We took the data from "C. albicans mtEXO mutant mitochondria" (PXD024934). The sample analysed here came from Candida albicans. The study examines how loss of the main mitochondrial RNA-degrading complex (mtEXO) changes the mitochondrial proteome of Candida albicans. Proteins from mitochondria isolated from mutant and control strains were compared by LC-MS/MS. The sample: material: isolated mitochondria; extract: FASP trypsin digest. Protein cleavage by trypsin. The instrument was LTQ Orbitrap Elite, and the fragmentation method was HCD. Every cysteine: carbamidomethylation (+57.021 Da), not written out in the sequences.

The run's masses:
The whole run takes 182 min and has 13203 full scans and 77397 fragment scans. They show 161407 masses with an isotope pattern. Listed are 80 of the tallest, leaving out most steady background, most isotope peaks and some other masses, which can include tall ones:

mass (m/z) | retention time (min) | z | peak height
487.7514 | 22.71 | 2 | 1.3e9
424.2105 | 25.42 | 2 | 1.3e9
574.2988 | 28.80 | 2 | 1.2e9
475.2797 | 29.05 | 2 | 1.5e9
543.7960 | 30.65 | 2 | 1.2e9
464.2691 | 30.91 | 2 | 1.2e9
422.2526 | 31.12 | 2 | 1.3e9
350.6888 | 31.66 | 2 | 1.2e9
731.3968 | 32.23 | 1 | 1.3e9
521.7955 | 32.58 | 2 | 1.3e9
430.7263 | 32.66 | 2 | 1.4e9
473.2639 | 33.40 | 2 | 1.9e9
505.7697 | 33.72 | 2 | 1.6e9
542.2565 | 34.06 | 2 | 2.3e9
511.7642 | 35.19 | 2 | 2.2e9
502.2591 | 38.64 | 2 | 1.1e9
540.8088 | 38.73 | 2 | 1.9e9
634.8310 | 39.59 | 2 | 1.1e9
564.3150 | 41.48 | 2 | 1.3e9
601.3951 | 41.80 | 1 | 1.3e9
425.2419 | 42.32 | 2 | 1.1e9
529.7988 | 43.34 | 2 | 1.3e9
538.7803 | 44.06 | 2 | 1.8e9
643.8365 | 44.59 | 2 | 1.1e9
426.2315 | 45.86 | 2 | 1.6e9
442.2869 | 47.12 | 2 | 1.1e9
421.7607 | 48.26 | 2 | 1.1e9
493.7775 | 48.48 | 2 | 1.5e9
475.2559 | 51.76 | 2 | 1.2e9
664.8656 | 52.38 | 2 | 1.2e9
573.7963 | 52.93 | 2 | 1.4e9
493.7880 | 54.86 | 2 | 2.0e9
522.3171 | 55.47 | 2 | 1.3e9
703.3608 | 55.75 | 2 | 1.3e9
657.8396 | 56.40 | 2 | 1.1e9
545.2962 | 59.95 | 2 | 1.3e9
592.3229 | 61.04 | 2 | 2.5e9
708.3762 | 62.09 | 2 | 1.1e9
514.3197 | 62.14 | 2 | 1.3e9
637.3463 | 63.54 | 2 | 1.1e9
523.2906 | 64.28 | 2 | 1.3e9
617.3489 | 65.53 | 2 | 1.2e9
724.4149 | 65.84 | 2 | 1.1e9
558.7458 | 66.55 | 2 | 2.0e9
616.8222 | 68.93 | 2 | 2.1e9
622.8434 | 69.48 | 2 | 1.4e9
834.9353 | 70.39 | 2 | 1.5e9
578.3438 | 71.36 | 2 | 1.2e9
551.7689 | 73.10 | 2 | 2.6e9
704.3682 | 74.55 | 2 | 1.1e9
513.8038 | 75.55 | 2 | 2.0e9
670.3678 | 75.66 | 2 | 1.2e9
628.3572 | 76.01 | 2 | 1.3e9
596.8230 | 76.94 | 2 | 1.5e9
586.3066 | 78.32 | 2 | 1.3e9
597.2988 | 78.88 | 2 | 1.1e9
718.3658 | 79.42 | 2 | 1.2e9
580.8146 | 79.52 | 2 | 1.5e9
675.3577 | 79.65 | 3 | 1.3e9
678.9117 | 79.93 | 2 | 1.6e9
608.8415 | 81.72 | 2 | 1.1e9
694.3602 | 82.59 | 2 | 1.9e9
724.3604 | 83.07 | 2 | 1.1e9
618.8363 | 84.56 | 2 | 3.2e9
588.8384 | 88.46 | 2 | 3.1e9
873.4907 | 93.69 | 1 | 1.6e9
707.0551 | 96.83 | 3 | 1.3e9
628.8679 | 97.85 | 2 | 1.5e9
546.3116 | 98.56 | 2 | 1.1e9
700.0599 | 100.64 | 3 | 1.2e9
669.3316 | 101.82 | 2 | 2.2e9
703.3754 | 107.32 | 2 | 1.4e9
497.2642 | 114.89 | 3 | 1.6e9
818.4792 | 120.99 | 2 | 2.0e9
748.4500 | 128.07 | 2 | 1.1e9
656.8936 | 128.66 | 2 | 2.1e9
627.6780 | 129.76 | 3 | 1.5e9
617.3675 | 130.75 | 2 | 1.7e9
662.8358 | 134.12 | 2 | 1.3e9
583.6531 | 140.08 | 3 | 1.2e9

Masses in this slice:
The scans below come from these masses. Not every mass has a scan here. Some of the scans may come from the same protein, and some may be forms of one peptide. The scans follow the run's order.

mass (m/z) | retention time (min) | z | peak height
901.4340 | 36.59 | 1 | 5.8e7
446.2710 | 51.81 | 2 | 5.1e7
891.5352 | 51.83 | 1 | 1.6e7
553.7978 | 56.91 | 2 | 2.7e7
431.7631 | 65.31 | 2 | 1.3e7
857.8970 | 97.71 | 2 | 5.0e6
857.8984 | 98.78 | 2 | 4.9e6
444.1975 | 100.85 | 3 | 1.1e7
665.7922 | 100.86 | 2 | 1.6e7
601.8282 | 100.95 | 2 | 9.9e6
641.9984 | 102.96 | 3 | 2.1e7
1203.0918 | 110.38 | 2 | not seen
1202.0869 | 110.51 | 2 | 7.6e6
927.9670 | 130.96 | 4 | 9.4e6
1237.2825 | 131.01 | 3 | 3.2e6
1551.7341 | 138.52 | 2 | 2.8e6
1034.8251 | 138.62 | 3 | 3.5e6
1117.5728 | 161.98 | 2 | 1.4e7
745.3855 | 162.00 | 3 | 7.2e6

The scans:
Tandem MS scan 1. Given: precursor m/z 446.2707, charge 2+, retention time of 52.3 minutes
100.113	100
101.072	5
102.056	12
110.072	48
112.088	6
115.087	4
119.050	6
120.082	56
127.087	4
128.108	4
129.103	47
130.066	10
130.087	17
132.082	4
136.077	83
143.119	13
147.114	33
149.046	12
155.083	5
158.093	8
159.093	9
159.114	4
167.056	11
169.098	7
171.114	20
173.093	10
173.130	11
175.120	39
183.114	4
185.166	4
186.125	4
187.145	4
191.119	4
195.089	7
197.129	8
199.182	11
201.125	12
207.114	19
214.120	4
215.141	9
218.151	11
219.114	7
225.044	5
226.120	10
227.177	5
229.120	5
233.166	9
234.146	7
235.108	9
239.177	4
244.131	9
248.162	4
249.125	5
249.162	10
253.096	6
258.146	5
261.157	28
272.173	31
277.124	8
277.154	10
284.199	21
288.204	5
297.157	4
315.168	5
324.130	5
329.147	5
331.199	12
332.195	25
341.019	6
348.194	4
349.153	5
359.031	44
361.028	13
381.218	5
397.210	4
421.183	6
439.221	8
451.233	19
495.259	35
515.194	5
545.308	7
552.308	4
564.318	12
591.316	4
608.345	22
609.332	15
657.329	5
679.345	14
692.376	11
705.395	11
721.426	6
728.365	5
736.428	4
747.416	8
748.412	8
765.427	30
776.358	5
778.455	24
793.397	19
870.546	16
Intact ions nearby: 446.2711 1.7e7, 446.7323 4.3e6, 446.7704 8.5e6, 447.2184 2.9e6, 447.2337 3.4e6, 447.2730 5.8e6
Candidates, best first: {"IGIIYANK": "99%"}
Peak labels: 129.103 is y_1-H2O+; 130.087 is y_1-NH3+; 136.077 is immonium Y; 143.119 is a_2+; 147.114 is y_1+; 171.114 is b_2+; 244.131 is y_2-NH3+; 261.157 is y_2+; 284.199 is b_3+; 315.168 is y_3-NH3+; 332.195 is y_3+; 348.194 is IYA internal; 349.153 is YAN internal; 381.218 is y_7-NH3++; 495.259 is y_4+; 591.316 is y_5-NH3+; 608.345 is y_5+; 721.426 is y_6+; 778.455 is y_7+

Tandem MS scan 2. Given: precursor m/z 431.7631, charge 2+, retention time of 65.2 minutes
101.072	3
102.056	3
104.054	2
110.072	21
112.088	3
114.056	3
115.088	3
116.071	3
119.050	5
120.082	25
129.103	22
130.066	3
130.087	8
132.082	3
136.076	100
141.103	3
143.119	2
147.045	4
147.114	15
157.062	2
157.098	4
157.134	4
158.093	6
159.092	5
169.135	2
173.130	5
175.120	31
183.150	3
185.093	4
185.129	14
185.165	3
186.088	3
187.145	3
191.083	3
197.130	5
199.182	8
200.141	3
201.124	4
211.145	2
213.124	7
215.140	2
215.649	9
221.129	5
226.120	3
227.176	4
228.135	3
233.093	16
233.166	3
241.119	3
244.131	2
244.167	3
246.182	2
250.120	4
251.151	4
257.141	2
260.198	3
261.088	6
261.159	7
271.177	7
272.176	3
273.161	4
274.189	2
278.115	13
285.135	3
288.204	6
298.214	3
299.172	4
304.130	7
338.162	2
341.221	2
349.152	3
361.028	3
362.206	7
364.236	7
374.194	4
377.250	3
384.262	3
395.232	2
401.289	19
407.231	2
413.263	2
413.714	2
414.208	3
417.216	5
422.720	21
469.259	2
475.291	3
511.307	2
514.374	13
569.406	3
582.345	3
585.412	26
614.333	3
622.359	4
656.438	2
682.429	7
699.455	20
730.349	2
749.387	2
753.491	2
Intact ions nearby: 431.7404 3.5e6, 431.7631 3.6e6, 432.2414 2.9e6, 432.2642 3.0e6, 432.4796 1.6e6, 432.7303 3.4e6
Candidates, best first: {"YNALLLR": "99%"}
Peak labels: 112.088 is immonium R-NH3; 136.076 is immonium Y; 158.093 is y_1-NH3+; 175.120 is y_1+; 250.120 is a_2+; 261.088 is b_2-NH3+; 271.177 is y_2-NH3+; 278.115 is b_2+; 288.204 is y_2+; 298.214 is ALL internal; 299.172 is NAL internal; 349.152 is b_3+; 384.262 is y_3-NH3+; 401.289 is y_3+; 514.374 is y_4+; 585.412 is y_5+; 682.429 is y_6-NH3+; 699.455 is y_6+

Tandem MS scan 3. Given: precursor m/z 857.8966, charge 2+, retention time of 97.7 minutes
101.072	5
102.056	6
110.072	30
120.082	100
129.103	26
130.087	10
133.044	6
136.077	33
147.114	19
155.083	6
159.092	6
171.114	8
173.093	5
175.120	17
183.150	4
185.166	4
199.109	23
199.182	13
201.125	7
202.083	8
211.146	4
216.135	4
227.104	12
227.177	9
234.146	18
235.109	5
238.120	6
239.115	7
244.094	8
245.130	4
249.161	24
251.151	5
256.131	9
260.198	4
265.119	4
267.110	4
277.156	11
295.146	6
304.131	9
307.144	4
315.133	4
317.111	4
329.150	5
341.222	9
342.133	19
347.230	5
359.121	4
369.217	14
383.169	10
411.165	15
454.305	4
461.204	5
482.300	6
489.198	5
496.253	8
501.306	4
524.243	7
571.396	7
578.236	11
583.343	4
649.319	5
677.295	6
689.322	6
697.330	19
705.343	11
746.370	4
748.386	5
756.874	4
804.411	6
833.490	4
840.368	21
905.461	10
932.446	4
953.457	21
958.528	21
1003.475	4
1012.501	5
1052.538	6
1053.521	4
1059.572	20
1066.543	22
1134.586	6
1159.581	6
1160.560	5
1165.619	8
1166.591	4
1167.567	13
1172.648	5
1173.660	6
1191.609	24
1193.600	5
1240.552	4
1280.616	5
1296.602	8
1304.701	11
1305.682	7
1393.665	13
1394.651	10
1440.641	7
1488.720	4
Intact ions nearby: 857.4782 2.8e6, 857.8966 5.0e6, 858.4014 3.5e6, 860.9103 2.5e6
Candidates, best first: {"SSFPEDFTVNEDISK": "99%"}
Peak labels: 102.056 is immonium E; 120.082 is immonium F; 129.103 is y_1-H2O+; 130.087 is y_1-NH3+; 147.114 is y_1+; 216.135 is y_2-H2O+; 234.146 is y_2+; 304.131 is b_3-H2O+; 342.133 is PED internal; 347.230 is y_3+; 359.121 is NED internal; 461.204 is SFPE internal; 489.198 is FPED internal; 689.322 is PEDFTV internal; 697.330 is y_12++; 705.343 is y_6+; 804.411 is y_7+; 905.461 is y_8+; 1052.538 is y_9+; 1167.567 is y_10+; 1296.602 is y_11+; 1393.665 is y_12+

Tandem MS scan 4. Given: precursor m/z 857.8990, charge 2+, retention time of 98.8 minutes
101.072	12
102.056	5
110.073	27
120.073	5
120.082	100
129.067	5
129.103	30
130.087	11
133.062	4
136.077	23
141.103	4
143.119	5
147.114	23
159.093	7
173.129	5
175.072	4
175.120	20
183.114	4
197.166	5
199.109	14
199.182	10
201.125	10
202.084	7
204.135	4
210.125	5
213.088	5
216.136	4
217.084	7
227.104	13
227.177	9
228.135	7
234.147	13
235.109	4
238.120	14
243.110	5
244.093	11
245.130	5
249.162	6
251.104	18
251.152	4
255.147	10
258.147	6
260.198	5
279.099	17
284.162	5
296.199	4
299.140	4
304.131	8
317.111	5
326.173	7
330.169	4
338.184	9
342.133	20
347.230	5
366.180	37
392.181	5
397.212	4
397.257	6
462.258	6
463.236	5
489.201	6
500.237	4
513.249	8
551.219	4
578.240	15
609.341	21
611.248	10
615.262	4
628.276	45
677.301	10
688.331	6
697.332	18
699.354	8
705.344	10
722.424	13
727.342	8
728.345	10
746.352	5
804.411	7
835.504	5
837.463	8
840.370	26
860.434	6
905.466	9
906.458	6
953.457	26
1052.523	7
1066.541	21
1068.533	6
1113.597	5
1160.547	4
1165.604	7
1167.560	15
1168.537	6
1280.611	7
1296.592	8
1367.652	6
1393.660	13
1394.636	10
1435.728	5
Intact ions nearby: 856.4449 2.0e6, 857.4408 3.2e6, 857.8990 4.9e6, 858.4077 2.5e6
Same precursor as scan 3. The peaks in common include that scan's y_6+, y_7+, y_8+, y_9+, y_10+, y_11+, y_12+ and y_12++.
Candidates, best first: {"SSFPEDFTVNEDISK": "99%"}
Peak labels: 102.056 is immonium E; 120.082 is immonium F; 129.103 is y_1-H2O+; 130.087 is y_1-NH3+; 147.114 is y_1+; 175.072 is b_2+; 216.136 is y_2-H2O+; 234.147 is y_2+; 304.131 is b_3-H2O+; 342.133 is PED internal; 347.230 is y_3+; 462.258 is y_4+; 489.201 is FPED internal; 688.331 is y_12-H2O++; 697.332 is y_12++; 705.344 is y_6+; 804.411 is y_7+; 905.466 is y_8+; 1052.523 is y_9+; 1167.560 is y_10+; 1296.592 is y_11+; 1393.660 is y_12+

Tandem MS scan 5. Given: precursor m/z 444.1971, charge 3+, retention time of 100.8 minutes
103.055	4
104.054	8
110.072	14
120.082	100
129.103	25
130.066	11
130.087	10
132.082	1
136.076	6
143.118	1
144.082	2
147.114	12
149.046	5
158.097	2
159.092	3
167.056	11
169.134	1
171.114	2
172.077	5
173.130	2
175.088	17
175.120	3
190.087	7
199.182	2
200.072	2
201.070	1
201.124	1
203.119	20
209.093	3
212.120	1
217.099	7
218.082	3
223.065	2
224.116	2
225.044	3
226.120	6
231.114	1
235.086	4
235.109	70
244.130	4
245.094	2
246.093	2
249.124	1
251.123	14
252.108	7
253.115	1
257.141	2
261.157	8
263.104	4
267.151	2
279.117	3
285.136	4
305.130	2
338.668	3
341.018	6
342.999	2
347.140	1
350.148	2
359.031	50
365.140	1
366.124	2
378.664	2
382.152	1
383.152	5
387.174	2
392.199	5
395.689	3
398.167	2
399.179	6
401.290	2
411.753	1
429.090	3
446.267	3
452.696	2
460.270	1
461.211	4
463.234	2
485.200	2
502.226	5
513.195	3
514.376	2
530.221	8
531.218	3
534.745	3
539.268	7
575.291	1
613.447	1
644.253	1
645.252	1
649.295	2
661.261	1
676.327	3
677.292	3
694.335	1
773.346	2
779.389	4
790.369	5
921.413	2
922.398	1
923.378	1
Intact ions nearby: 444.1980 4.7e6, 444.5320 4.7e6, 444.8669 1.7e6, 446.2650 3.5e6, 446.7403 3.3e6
Candidates, best first: {"DFFMNHFMNK": "99%"}
Peak labels: 104.054 is immonium M; 110.072 is immonium H; 120.082 is immonium F; 129.103 is y_1-H2O+; 130.087 is y_1-NH3+; 147.114 is y_1+; 235.109 is a_2+; 244.130 is y_2-NH3+; 245.094 is b_2-H2O+; 246.093 is MN internal; 251.123 is FM-CO internal; 257.141 is HF-CO internal; 261.157 is y_2+; 263.104 is b_2+; 279.117 is FM internal; 285.136 is HF internal; 338.668 is y_5++; 383.152 is MNH internal; 387.174 is y_6-NH3++; 392.199 is y_3+; 395.689 is y_6++; 399.179 is NHF internal; 452.696 is y_7-NH3++; 461.211 is y_7++; 530.221 is FMNH internal; 534.745 is y_8++; 539.268 is y_4+; 676.327 is y_5+; 773.346 is y_6-NH3+; 790.369 is y_6+; 921.413 is y_7+

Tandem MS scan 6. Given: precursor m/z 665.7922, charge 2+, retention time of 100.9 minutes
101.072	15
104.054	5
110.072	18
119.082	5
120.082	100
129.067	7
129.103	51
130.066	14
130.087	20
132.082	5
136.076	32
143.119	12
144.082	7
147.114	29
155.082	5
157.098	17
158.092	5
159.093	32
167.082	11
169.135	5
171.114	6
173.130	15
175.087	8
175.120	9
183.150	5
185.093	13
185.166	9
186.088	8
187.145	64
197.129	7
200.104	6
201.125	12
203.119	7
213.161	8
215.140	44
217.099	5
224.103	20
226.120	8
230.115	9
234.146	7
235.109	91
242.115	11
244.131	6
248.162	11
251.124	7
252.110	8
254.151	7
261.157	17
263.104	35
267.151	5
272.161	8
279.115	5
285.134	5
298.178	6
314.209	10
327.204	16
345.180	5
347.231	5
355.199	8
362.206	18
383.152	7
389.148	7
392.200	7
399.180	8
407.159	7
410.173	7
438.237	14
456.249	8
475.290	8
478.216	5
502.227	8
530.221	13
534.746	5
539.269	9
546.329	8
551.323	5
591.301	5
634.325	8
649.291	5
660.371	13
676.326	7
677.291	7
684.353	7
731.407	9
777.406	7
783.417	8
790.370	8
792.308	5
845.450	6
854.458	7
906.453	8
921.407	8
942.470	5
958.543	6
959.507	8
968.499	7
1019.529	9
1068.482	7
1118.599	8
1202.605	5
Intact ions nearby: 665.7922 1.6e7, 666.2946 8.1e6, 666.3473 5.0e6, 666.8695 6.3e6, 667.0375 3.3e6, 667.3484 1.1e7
The same neutral mass as scan 5, in a different charge state and at about the same time. The peaks in common include scan 5's y_1+, y_2+, y_3+, y_4+, y_5+, y_6+, y_7+ and y_8++.
Candidates, best first: {"DFFMNHFMNK": "99%"}
Peak labels: 104.054 is immonium M; 110.072 is immonium H; 120.082 is immonium F; 129.103 is y_1-H2O+; 130.087 is y_1-NH3+; 147.114 is y_1+; 235.109 is a_2+; 244.131 is y_2-NH3+; 261.157 is y_2+; 263.104 is b_2+; 383.152 is MNH internal; 392.200 is y_3+; 399.180 is NHF internal; 410.173 is b_3+; 530.221 is FMNH internal; 534.746 is y_8++; 539.269 is y_4+; 676.326 is y_5+; 790.370 is y_6+; 921.407 is y_7+; 1068.482 is y_8+

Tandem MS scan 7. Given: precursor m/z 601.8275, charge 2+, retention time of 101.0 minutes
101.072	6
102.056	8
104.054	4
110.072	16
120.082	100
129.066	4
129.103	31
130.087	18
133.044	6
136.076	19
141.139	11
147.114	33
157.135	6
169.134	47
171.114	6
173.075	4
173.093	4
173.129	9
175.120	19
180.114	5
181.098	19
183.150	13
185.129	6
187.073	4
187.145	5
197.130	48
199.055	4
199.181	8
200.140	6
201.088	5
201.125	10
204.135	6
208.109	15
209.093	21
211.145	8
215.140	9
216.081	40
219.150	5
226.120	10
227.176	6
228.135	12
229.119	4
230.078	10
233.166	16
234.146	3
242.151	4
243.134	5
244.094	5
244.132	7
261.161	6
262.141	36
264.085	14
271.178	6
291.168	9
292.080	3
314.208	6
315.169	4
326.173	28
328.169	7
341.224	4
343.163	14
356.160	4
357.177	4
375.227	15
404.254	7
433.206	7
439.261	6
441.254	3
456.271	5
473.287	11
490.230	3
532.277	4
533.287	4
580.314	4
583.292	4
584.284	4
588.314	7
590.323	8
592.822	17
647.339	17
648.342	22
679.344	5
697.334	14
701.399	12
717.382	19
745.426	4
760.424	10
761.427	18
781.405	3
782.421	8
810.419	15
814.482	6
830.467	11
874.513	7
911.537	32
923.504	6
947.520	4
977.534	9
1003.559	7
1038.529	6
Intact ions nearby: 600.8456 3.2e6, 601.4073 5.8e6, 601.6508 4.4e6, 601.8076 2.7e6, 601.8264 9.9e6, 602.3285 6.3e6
Candidates, best first: {"QPFLDNIIDK": "99%"}
Peak labels: 101.072 is a_1+; 120.082 is immonium F; 129.103 is y_1-H2O+; 130.087 is y_1-NH3+; 147.114 is y_1+; 208.109 is b_2-H2O+; 209.093 is b_2-NH3+; 226.120 is b_2+; 244.132 is y_2-H2O+; 262.141 is y_2+; 343.163 is LDN internal; 356.160 is b_3-NH3+; 375.227 is y_3+; 490.230 is FLDN internal; 583.292 is b_5-H2O+; 592.822 is parent-H2O++; 697.334 is b_6-H2O+; 717.382 is y_6+; 810.419 is b_7-H2O+; 830.467 is y_7+; 923.504 is b_8-H2O+; 977.534 is y_8+; 1038.529 is b_9-H2O+
Further peaks fit a co-eluting peptide: LSAHPQFLAGVFVGNDK, charge 3, m/z 600.66; its peaks: 201.125 is b_2+; 433.206 is y_4+; 532.277 is y_5+; 679.344 is y_6+; 781.405 is b_7+

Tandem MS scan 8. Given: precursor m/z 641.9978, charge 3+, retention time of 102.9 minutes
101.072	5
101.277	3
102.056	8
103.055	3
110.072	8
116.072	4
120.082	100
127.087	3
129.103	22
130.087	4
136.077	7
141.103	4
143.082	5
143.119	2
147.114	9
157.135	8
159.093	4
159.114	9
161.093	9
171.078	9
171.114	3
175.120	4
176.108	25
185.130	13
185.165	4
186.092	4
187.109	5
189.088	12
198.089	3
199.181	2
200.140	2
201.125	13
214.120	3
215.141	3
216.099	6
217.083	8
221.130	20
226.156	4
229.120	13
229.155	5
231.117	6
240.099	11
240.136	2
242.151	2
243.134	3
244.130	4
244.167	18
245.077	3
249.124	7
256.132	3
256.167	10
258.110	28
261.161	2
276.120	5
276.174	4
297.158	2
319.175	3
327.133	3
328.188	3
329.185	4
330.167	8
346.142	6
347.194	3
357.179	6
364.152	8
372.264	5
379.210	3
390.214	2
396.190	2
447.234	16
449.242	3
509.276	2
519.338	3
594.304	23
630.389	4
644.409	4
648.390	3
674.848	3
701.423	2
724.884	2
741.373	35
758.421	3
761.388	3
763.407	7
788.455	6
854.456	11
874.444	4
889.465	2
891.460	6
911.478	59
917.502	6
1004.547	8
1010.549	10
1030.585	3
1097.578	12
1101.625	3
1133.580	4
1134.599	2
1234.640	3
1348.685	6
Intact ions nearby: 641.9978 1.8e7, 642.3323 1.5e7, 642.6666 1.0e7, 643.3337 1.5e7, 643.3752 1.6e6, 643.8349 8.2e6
Candidates, best first: {"FTDLVNTELQDEFKPK": "99%"}
Peak labels: 101.072 is immonium Q; 102.056 is immonium E; 120.082 is immonium F; 129.103 is y_1-H2O+; 130.087 is y_1-NH3+; 147.114 is y_1+; 221.130 is a_2+; 226.156 is y_2-H2O+; 231.117 is b_2-H2O+; 244.167 is y_2+; 249.124 is b_2+; 328.188 is DLV internal; 330.167 is TDL internal; 346.142 is b_3-H2O+; 357.179 is LQD internal; 364.152 is b_3+; 372.264 is y_3+; 519.338 is y_4+; 674.848 is y_11++; 763.407 is y_6+; 874.444 is y_7-NH3+; 891.460 is y_7+; 1004.547 is y_8+; 1133.580 is y_9+; 1234.640 is y_10+; 1348.685 is y_11+

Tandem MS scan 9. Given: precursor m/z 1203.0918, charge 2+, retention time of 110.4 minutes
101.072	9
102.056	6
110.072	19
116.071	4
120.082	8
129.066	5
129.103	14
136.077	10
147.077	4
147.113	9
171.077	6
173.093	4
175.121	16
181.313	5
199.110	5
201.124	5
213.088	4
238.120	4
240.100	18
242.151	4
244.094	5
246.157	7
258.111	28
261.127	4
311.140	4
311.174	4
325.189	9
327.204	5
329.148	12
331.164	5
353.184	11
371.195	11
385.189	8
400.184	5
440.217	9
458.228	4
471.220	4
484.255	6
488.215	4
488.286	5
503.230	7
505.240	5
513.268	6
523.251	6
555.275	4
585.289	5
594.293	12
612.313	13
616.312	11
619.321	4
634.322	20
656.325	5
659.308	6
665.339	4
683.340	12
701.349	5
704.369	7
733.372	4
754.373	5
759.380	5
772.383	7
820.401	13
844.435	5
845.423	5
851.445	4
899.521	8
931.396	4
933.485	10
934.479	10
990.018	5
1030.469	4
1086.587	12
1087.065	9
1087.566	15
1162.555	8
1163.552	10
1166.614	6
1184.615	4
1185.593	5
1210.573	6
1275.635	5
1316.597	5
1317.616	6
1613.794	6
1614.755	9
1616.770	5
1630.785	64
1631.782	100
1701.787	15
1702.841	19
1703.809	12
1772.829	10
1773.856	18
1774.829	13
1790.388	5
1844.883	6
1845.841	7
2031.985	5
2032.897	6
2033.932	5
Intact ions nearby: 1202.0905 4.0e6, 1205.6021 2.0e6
Candidates, best first: {"EQISTAAAPEEINDISNMEIAR selected as M+3": "99%"}
Peak labels: 101.072 is immonium Q; 102.056 is a_1+; 175.121 is y_1+; 240.100 is b_2-H2O+; 246.157 is y_2+; 258.111 is b_2+; 311.174 is AAAP internal; 331.164 is STAA internal; 353.184 is b_3-H2O+; 371.195 is b_3+; 440.217 is b_4-H2O+; 458.228 is b_4+; 488.215 is NMEI internal; 488.286 is y_4+; 619.321 is y_5+; 683.340 is b_7-H2O+; 701.349 is b_7+; 733.372 is y_6+; 754.373 is b_8-H2O+; 772.383 is b_8+; 820.401 is y_7+; 933.485 is y_8+; 1162.555 is y_10+; 1163.552 is y_10+ iso1; 1275.635 is y_11+; 1630.785 is y_14+; 1631.782 is y_14+ iso1; 1701.787 is y_15+; 1772.829 is y_16+; 2031.985 is y_19+

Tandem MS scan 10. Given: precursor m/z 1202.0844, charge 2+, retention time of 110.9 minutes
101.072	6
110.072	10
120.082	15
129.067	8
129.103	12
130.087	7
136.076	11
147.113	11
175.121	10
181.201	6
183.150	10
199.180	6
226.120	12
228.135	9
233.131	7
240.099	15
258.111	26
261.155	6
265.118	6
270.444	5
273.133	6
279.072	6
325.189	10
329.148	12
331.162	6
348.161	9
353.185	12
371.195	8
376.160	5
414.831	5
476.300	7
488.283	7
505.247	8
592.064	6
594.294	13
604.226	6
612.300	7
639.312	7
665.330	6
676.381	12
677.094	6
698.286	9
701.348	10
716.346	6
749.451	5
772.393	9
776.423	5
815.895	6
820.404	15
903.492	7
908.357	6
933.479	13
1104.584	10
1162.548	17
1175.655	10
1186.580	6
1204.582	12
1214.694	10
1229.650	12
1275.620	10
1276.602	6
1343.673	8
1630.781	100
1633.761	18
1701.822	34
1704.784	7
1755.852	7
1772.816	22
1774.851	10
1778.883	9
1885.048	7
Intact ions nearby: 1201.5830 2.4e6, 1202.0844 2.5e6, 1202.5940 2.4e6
Candidates, best first: {"EQISTAAAPEEINDISNMEIAR selected as M+1": "99%"}
Peak labels: 101.072 is immonium Q; 175.121 is y_1+; 228.135 is IN internal; 240.099 is b_2-H2O+; 258.111 is b_2+; 331.162 is STAA internal; 353.185 is b_3-H2O+; 371.195 is b_3+; 488.283 is y_4+; 612.300 is b_6-H2O+; 701.348 is b_7+; 716.346 is y_6-NH3+; 772.393 is b_8+; 815.895 is y_14++; 820.404 is y_7+; 933.479 is y_8+; 1162.548 is y_10+; 1275.620 is y_11+; 1630.781 is y_14+; 1701.822 is y_15+; 1755.852 is y_16-NH3+; 1772.816 is y_16+

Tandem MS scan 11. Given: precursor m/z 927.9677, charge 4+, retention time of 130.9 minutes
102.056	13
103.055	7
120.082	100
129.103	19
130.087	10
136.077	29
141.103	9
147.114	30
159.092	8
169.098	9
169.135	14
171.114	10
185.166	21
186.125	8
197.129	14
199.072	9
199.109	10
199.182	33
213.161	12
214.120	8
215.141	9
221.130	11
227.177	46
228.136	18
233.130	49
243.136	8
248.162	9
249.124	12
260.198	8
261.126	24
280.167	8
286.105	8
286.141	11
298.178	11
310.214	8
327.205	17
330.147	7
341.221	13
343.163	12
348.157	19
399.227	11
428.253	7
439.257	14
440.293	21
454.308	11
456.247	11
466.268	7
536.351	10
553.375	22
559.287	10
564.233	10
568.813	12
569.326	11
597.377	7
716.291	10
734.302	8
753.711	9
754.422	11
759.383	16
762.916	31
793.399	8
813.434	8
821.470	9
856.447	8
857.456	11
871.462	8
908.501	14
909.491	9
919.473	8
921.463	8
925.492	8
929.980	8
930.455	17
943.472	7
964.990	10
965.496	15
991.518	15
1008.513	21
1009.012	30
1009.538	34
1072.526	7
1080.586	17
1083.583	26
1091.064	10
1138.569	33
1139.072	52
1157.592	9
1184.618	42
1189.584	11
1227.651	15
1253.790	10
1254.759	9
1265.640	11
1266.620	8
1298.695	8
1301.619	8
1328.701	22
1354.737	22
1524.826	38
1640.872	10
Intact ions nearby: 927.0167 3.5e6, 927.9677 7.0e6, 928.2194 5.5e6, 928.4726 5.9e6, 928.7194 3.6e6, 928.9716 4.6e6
Candidates, best first: {"ILLNVLDNCEFTPYSSESTPVTFATSSHSHLIK selected as M+1": "95%"}
Peak labels: 102.056 is immonium E; 120.082 is immonium F; 129.103 is y_1-H2O+; 130.087 is y_1-NH3+; 136.077 is immonium Y; 147.114 is y_1+; 169.135 is PV-CO internal; 171.114 is TP-CO internal; 185.166 is VL-CO internal; 186.125 is NV-CO internal; 197.129 is PV internal; 199.109 is TP internal; 199.182 is a_2+; 213.161 is VL internal; 214.120 is NV internal; 221.130 is FT-CO internal; 227.177 is b_2+; 228.136 is LN internal; 233.130 is PY-CO internal; 249.124 is FT internal; 260.198 is y_2+; 261.126 is PY internal; 280.167 is TPV-H2O internal; 286.141 is STP internal; 298.178 is TPV internal; 327.205 is LNV internal; 330.147 is PYS-H2O internal; 341.221 is LLN internal; 343.163 is LDN internal; 348.157 is PYS internal; 399.227 is TPVT internal; 440.293 is LLNV internal; 454.308 is b_4+; 536.351 is b_5-NH3+; 553.375 is b_5+; 564.233 is PYSSE internal; 597.377 is y_5+; 759.383 is y_21+++; 762.916 is y_14++; 813.434 is y_15++; 821.470 is y_7+; 908.501 is y_8+; 964.990 is y_18++; 965.496 is y_18++ iso1; 1008.513 is y_19++; 1009.012 is y_19++ iso1; 1009.538 is y_9+; 1080.586 is y_10+; 1138.569 is y_21++; 1139.072 is y_21++ iso1; 1184.618 is b_10+; 1227.651 is y_11+; 1328.701 is y_12+; 1524.826 is y_14+

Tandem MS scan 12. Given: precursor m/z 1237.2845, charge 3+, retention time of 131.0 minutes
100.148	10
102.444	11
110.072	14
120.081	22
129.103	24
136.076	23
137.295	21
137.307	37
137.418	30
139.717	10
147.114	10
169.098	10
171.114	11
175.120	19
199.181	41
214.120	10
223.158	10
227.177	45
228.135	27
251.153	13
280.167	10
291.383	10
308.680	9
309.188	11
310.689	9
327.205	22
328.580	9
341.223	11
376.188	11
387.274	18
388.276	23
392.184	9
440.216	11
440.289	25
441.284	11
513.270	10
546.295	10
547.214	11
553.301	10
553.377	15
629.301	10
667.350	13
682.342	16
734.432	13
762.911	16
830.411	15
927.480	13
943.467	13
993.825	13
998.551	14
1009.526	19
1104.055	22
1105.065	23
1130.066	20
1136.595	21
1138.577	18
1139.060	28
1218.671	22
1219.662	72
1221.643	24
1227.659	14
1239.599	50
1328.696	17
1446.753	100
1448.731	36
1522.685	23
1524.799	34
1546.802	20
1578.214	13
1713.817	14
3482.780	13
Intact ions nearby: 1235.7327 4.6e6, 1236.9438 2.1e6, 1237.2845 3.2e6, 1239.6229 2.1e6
Candidates, best first: {"ILLNVLDNCEFTPYSSESTPVTFATSSHSHLIK selected as M+2": "75%", "ILLNVLDN(deam)CEFTPYSSESTPVTFATSSHSHLIK selected as M+1": "10%", "something unlisted": "15%"}
Peak labels for the first candidate: 110.072 is immonium H; 120.081 is immonium F; 129.103 is y_1-H2O+; 136.076 is immonium Y; 147.114 is y_1+; 199.181 is a_2+; 227.177 is b_2+; 327.205 is LNV internal; 440.289 is LLNV internal; 553.377 is b_5+; 734.432 is y_6+; 762.911 is y_14++; 1009.526 is y_9+; 1130.066 is y_21-NH3++; 1138.577 is y_21++; 1227.659 is y_11+; 1328.696 is y_12+; 1524.799 is y_14+; 1578.214 is y_28++

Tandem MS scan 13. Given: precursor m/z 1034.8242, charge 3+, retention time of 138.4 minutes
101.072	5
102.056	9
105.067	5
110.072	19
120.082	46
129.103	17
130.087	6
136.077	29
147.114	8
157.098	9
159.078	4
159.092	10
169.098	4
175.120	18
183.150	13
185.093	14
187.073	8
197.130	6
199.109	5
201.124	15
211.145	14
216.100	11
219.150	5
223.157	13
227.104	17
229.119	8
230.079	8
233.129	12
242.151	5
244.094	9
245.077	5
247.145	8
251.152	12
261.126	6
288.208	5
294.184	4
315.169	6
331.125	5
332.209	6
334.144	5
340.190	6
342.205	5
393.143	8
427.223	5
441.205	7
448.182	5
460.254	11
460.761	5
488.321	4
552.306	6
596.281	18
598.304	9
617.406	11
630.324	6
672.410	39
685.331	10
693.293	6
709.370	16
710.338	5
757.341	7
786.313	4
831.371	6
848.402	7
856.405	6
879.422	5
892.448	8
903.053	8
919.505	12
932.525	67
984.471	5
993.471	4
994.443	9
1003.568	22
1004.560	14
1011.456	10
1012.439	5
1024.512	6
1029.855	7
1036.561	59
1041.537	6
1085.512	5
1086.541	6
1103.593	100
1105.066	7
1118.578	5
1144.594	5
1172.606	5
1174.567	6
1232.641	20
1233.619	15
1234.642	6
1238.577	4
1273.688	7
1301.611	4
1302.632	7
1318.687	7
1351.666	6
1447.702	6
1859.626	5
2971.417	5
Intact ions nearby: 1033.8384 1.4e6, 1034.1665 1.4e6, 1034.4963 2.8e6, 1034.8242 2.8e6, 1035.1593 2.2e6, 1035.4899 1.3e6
Candidates, best first: {"FVYNDAPEVDEESGEFGIPSPILSGNYR selected as M+1": "85%", "something unlisted": "15%"}
Peak labels: 102.056 is immonium E; 120.082 is immonium F; 136.077 is immonium Y; 175.120 is y_1+; 219.150 is a_2+; 247.145 is b_2+; 334.144 is GEF internal; 393.143 is YND internal; 460.254 is y_8++; 552.306 is y_10++; 596.281 is y_5+; 693.293 is b_6-NH3+; 709.370 is y_6+; 919.505 is y_8+; 1103.593 is y_10+; 1273.688 is y_12+

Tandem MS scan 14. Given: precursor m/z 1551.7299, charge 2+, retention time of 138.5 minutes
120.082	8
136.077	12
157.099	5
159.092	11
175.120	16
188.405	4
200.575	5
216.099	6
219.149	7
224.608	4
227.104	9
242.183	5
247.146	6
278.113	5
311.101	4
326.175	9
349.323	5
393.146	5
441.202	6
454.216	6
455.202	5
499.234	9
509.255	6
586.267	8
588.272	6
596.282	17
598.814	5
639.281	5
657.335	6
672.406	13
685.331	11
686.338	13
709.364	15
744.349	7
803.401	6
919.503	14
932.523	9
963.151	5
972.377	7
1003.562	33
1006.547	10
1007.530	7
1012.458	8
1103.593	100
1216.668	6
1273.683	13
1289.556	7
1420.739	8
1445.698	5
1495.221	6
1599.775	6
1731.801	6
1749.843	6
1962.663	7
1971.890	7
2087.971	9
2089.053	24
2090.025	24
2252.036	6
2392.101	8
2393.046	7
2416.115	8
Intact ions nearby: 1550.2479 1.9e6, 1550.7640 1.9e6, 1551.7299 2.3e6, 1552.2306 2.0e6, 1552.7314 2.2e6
Candidates, best first: {"FVYNDAPEVDEESGEFGIPSPILSGNYR selected as M+1": "90%"}
Peak labels: 120.082 is immonium F; 136.077 is immonium Y; 175.120 is y_1+; 219.149 is a_2+; 227.104 is PE internal; 247.146 is b_2+; 278.113 is YN internal; 326.175 is PEV internal; 441.202 is PEVD internal; 509.255 is y_4+; 596.282 is y_5+; 639.281 is b_5+; 709.364 is y_6+; 919.503 is y_8+; 1006.547 is y_9+; 1103.593 is y_10+; 1216.668 is y_11+; 1273.683 is y_12+; 1420.739 is y_13+; 2392.101 is y_22+; 2393.046 is b_22+

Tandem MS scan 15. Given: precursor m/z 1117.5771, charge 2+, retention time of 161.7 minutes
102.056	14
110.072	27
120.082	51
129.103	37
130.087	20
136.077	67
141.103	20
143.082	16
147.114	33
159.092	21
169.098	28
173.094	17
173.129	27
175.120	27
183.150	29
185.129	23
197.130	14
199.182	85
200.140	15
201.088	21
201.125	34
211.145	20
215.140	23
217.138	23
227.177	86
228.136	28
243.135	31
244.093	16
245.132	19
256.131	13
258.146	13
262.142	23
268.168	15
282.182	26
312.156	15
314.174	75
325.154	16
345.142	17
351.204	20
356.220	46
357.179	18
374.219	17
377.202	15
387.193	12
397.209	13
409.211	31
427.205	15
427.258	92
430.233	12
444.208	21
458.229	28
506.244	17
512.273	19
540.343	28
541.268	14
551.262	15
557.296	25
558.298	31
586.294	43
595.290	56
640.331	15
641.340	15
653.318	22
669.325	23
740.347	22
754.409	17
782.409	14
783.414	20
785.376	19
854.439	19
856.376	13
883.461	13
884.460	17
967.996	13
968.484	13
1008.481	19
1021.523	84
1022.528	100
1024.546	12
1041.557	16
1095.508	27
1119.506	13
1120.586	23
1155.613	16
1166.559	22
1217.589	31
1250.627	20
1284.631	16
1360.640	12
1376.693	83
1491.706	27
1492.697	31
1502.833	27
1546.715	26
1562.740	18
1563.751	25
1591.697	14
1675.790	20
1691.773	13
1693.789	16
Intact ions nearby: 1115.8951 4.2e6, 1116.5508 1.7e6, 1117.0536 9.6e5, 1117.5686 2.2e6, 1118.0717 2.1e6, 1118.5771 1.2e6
Candidates, best first: {"LIEALMADPLASGNEIWFDK selected as M+1": "99%"}
Peak labels: 102.056 is immonium E; 120.082 is immonium F; 129.103 is y_1-H2O+; 130.087 is y_1-NH3+; 147.114 is y_1+; 159.092 is immonium W; 199.182 is a_2+; 227.177 is b_2+; 262.142 is y_2+; 282.182 is PLA internal; 314.174 is IEA internal; 356.220 is b_3+; 357.179 is NEI internal; 397.209 is ADPL internal; 409.211 is y_3+; 427.258 is b_4+; 540.343 is b_5+; 595.290 is y_4+; 640.331 is y_11++; 1008.481 is y_8+; 1095.508 is y_9+; 1166.559 is y_10+; 1376.693 is y_12+; 1491.706 is y_13+; 1492.697 is y_13+ iso1; 1562.740 is y_14+; 1563.751 is y_14+ iso1; 1675.790 is y_15-H2O+; 1693.789 is y_15+

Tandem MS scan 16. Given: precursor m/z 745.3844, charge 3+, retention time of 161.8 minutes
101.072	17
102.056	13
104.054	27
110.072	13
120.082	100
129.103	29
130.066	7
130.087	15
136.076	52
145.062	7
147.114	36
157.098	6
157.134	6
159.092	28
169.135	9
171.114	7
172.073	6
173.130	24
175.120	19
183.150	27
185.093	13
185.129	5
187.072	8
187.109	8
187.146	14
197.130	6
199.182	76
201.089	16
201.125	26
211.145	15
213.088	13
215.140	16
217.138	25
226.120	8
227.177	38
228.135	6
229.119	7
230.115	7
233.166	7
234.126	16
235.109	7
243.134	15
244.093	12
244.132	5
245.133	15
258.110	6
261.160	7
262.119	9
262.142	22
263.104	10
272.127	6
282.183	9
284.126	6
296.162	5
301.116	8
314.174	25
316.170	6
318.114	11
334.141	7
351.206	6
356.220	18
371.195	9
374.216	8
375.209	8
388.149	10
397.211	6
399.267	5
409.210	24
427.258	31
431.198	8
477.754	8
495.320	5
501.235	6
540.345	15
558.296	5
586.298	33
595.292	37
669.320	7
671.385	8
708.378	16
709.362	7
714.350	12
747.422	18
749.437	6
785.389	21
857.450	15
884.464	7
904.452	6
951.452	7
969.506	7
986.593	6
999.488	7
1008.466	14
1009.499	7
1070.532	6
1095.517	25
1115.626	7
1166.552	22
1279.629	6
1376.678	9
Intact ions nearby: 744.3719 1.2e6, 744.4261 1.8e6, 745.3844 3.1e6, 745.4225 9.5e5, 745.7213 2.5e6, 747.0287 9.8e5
Candidates, best first: {"LIEALMADPLASGNEIWFDK selected as M+1": "99%"}
Peak labels: 102.056 is immonium E; 104.054 is immonium M; 120.082 is immonium F; 129.103 is y_1-H2O+; 130.087 is y_1-NH3+; 145.062 is SG internal; 147.114 is y_1+; 157.134 is AL-CO internal; 159.092 is immonium W; 172.073 is GN internal; 183.150 is PL-CO internal; 185.093 is DP-CO internal; 185.129 is AL internal; 187.072 is AD internal; 199.182 is a_2+; 201.089 is EA internal; 211.145 is PL internal; 213.088 is DP internal; 215.140 is IE-CO internal; 217.138 is LM-CO internal; 227.177 is b_2+; 235.109 is FD-CO internal; 243.134 is IE internal; 244.093 is NE internal; 244.132 is y_2-H2O+; 245.133 is LM internal; 262.142 is y_2+; 263.104 is FD internal; 282.183 is PLA internal; 284.126 is ADP internal; 296.162 is IEA-H2O internal; 301.116 is GNE internal; 314.174 is IEA internal; 316.170 is ALM internal; 318.114 is MAD internal; 356.220 is b_3+; 388.149 is SGNE internal; 397.211 is ADPL internal; 409.210 is y_3+; 427.258 is b_4+; 431.198 is LMAD internal; 540.345 is b_5+; 595.292 is y_4+; 671.385 is b_6+; 708.378 is y_5+; 857.450 is b_8+; 951.452 is y_7+; 1095.517 is y_9+; 1166.552 is y_10+; 1279.629 is y_11+; 1376.678 is y_12+

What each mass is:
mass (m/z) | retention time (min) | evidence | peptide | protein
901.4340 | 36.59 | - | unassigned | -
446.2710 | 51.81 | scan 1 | IGIIYANK | Mmc1 C-terminal domain-containing protein (A0A1D8PG47)
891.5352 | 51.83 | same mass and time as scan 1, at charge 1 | IGIIYANK | Mmc1 C-terminal domain-containing protein (A0A1D8PG47)
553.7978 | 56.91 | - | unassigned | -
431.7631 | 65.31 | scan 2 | YNALLLR | SYM1
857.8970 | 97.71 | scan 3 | SSFPEDFTVNEDISK | Mmc1 C-terminal domain-containing protein (A0A1D8PG47)
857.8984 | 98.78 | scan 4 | SSFPEDFTVNEDISK | Mmc1 C-terminal domain-containing protein (A0A1D8PG47)
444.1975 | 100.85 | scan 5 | DFFMNHFMNK | Mmc1 C-terminal domain-containing protein (A0A1D8PG47)
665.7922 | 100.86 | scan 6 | DFFMNHFMNK | Mmc1 C-terminal domain-containing protein (A0A1D8PG47)
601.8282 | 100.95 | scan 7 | QPFLDNIIDK | SYM1
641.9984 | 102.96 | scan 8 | FTDLVNTELQDEFKPK | Mmc1 C-terminal domain-containing protein (A0A1D8PG47)
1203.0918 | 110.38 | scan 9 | EQISTAAAPEEINDISNMEIAR selected as M+3 | Mmc1 C-terminal domain-containing protein (A0A1D8PG47)
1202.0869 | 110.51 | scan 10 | EQISTAAAPEEINDISNMEIAR selected as M+1 | Mmc1 C-terminal domain-containing protein (A0A1D8PG47)
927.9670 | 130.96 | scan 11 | ILLNVLDNCEFTPYSSESTPVTFATSSHSHLIK selected as M+1 | Mmc1 C-terminal domain-containing protein (A0A1D8PG47)
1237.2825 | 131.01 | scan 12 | ILLNVLDNCEFTPYSSESTPVTFATSSHSHLIK selected as M+2 (uncertain) | Mmc1 C-terminal domain-containing protein (A0A1D8PG47)
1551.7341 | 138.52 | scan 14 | FVYNDAPEVDEESGEFGIPSPILSGNYR selected as M+1 | Mmc1 C-terminal domain-containing protein (A0A1D8PG47)
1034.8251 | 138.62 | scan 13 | FVYNDAPEVDEESGEFGIPSPILSGNYR selected as M+1 | Mmc1 C-terminal domain-containing protein (A0A1D8PG47)
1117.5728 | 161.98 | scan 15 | LIEALMADPLASGNEIWFDK selected as M+1 | Mmc1 C-terminal domain-containing protein (A0A1D8PG47)
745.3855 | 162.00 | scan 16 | LIEALMADPLASGNEIWFDK selected as M+1 | Mmc1 C-terminal domain-containing protein (A0A1D8PG47)

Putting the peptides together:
- Scans 1, 3, 4, 5, 6, 8, 9, 10, 11, 12, 13, 14, 15 and 16: 8 peptides of Mmc1 C-terminal domain-containing protein (CAALFM_C200590WA, A0A1D8PG47). These scans cover residues 52-66, 82-89, 97-116, 126-153, 203-235, 298-335 and 362-371 of its 526 residues.
- Scans 2 and 7: 2 peptides of Protein SYM1 (SYM1, Q59Q43). These scans cover residues 8-14 and 131-140 of its 195 residues.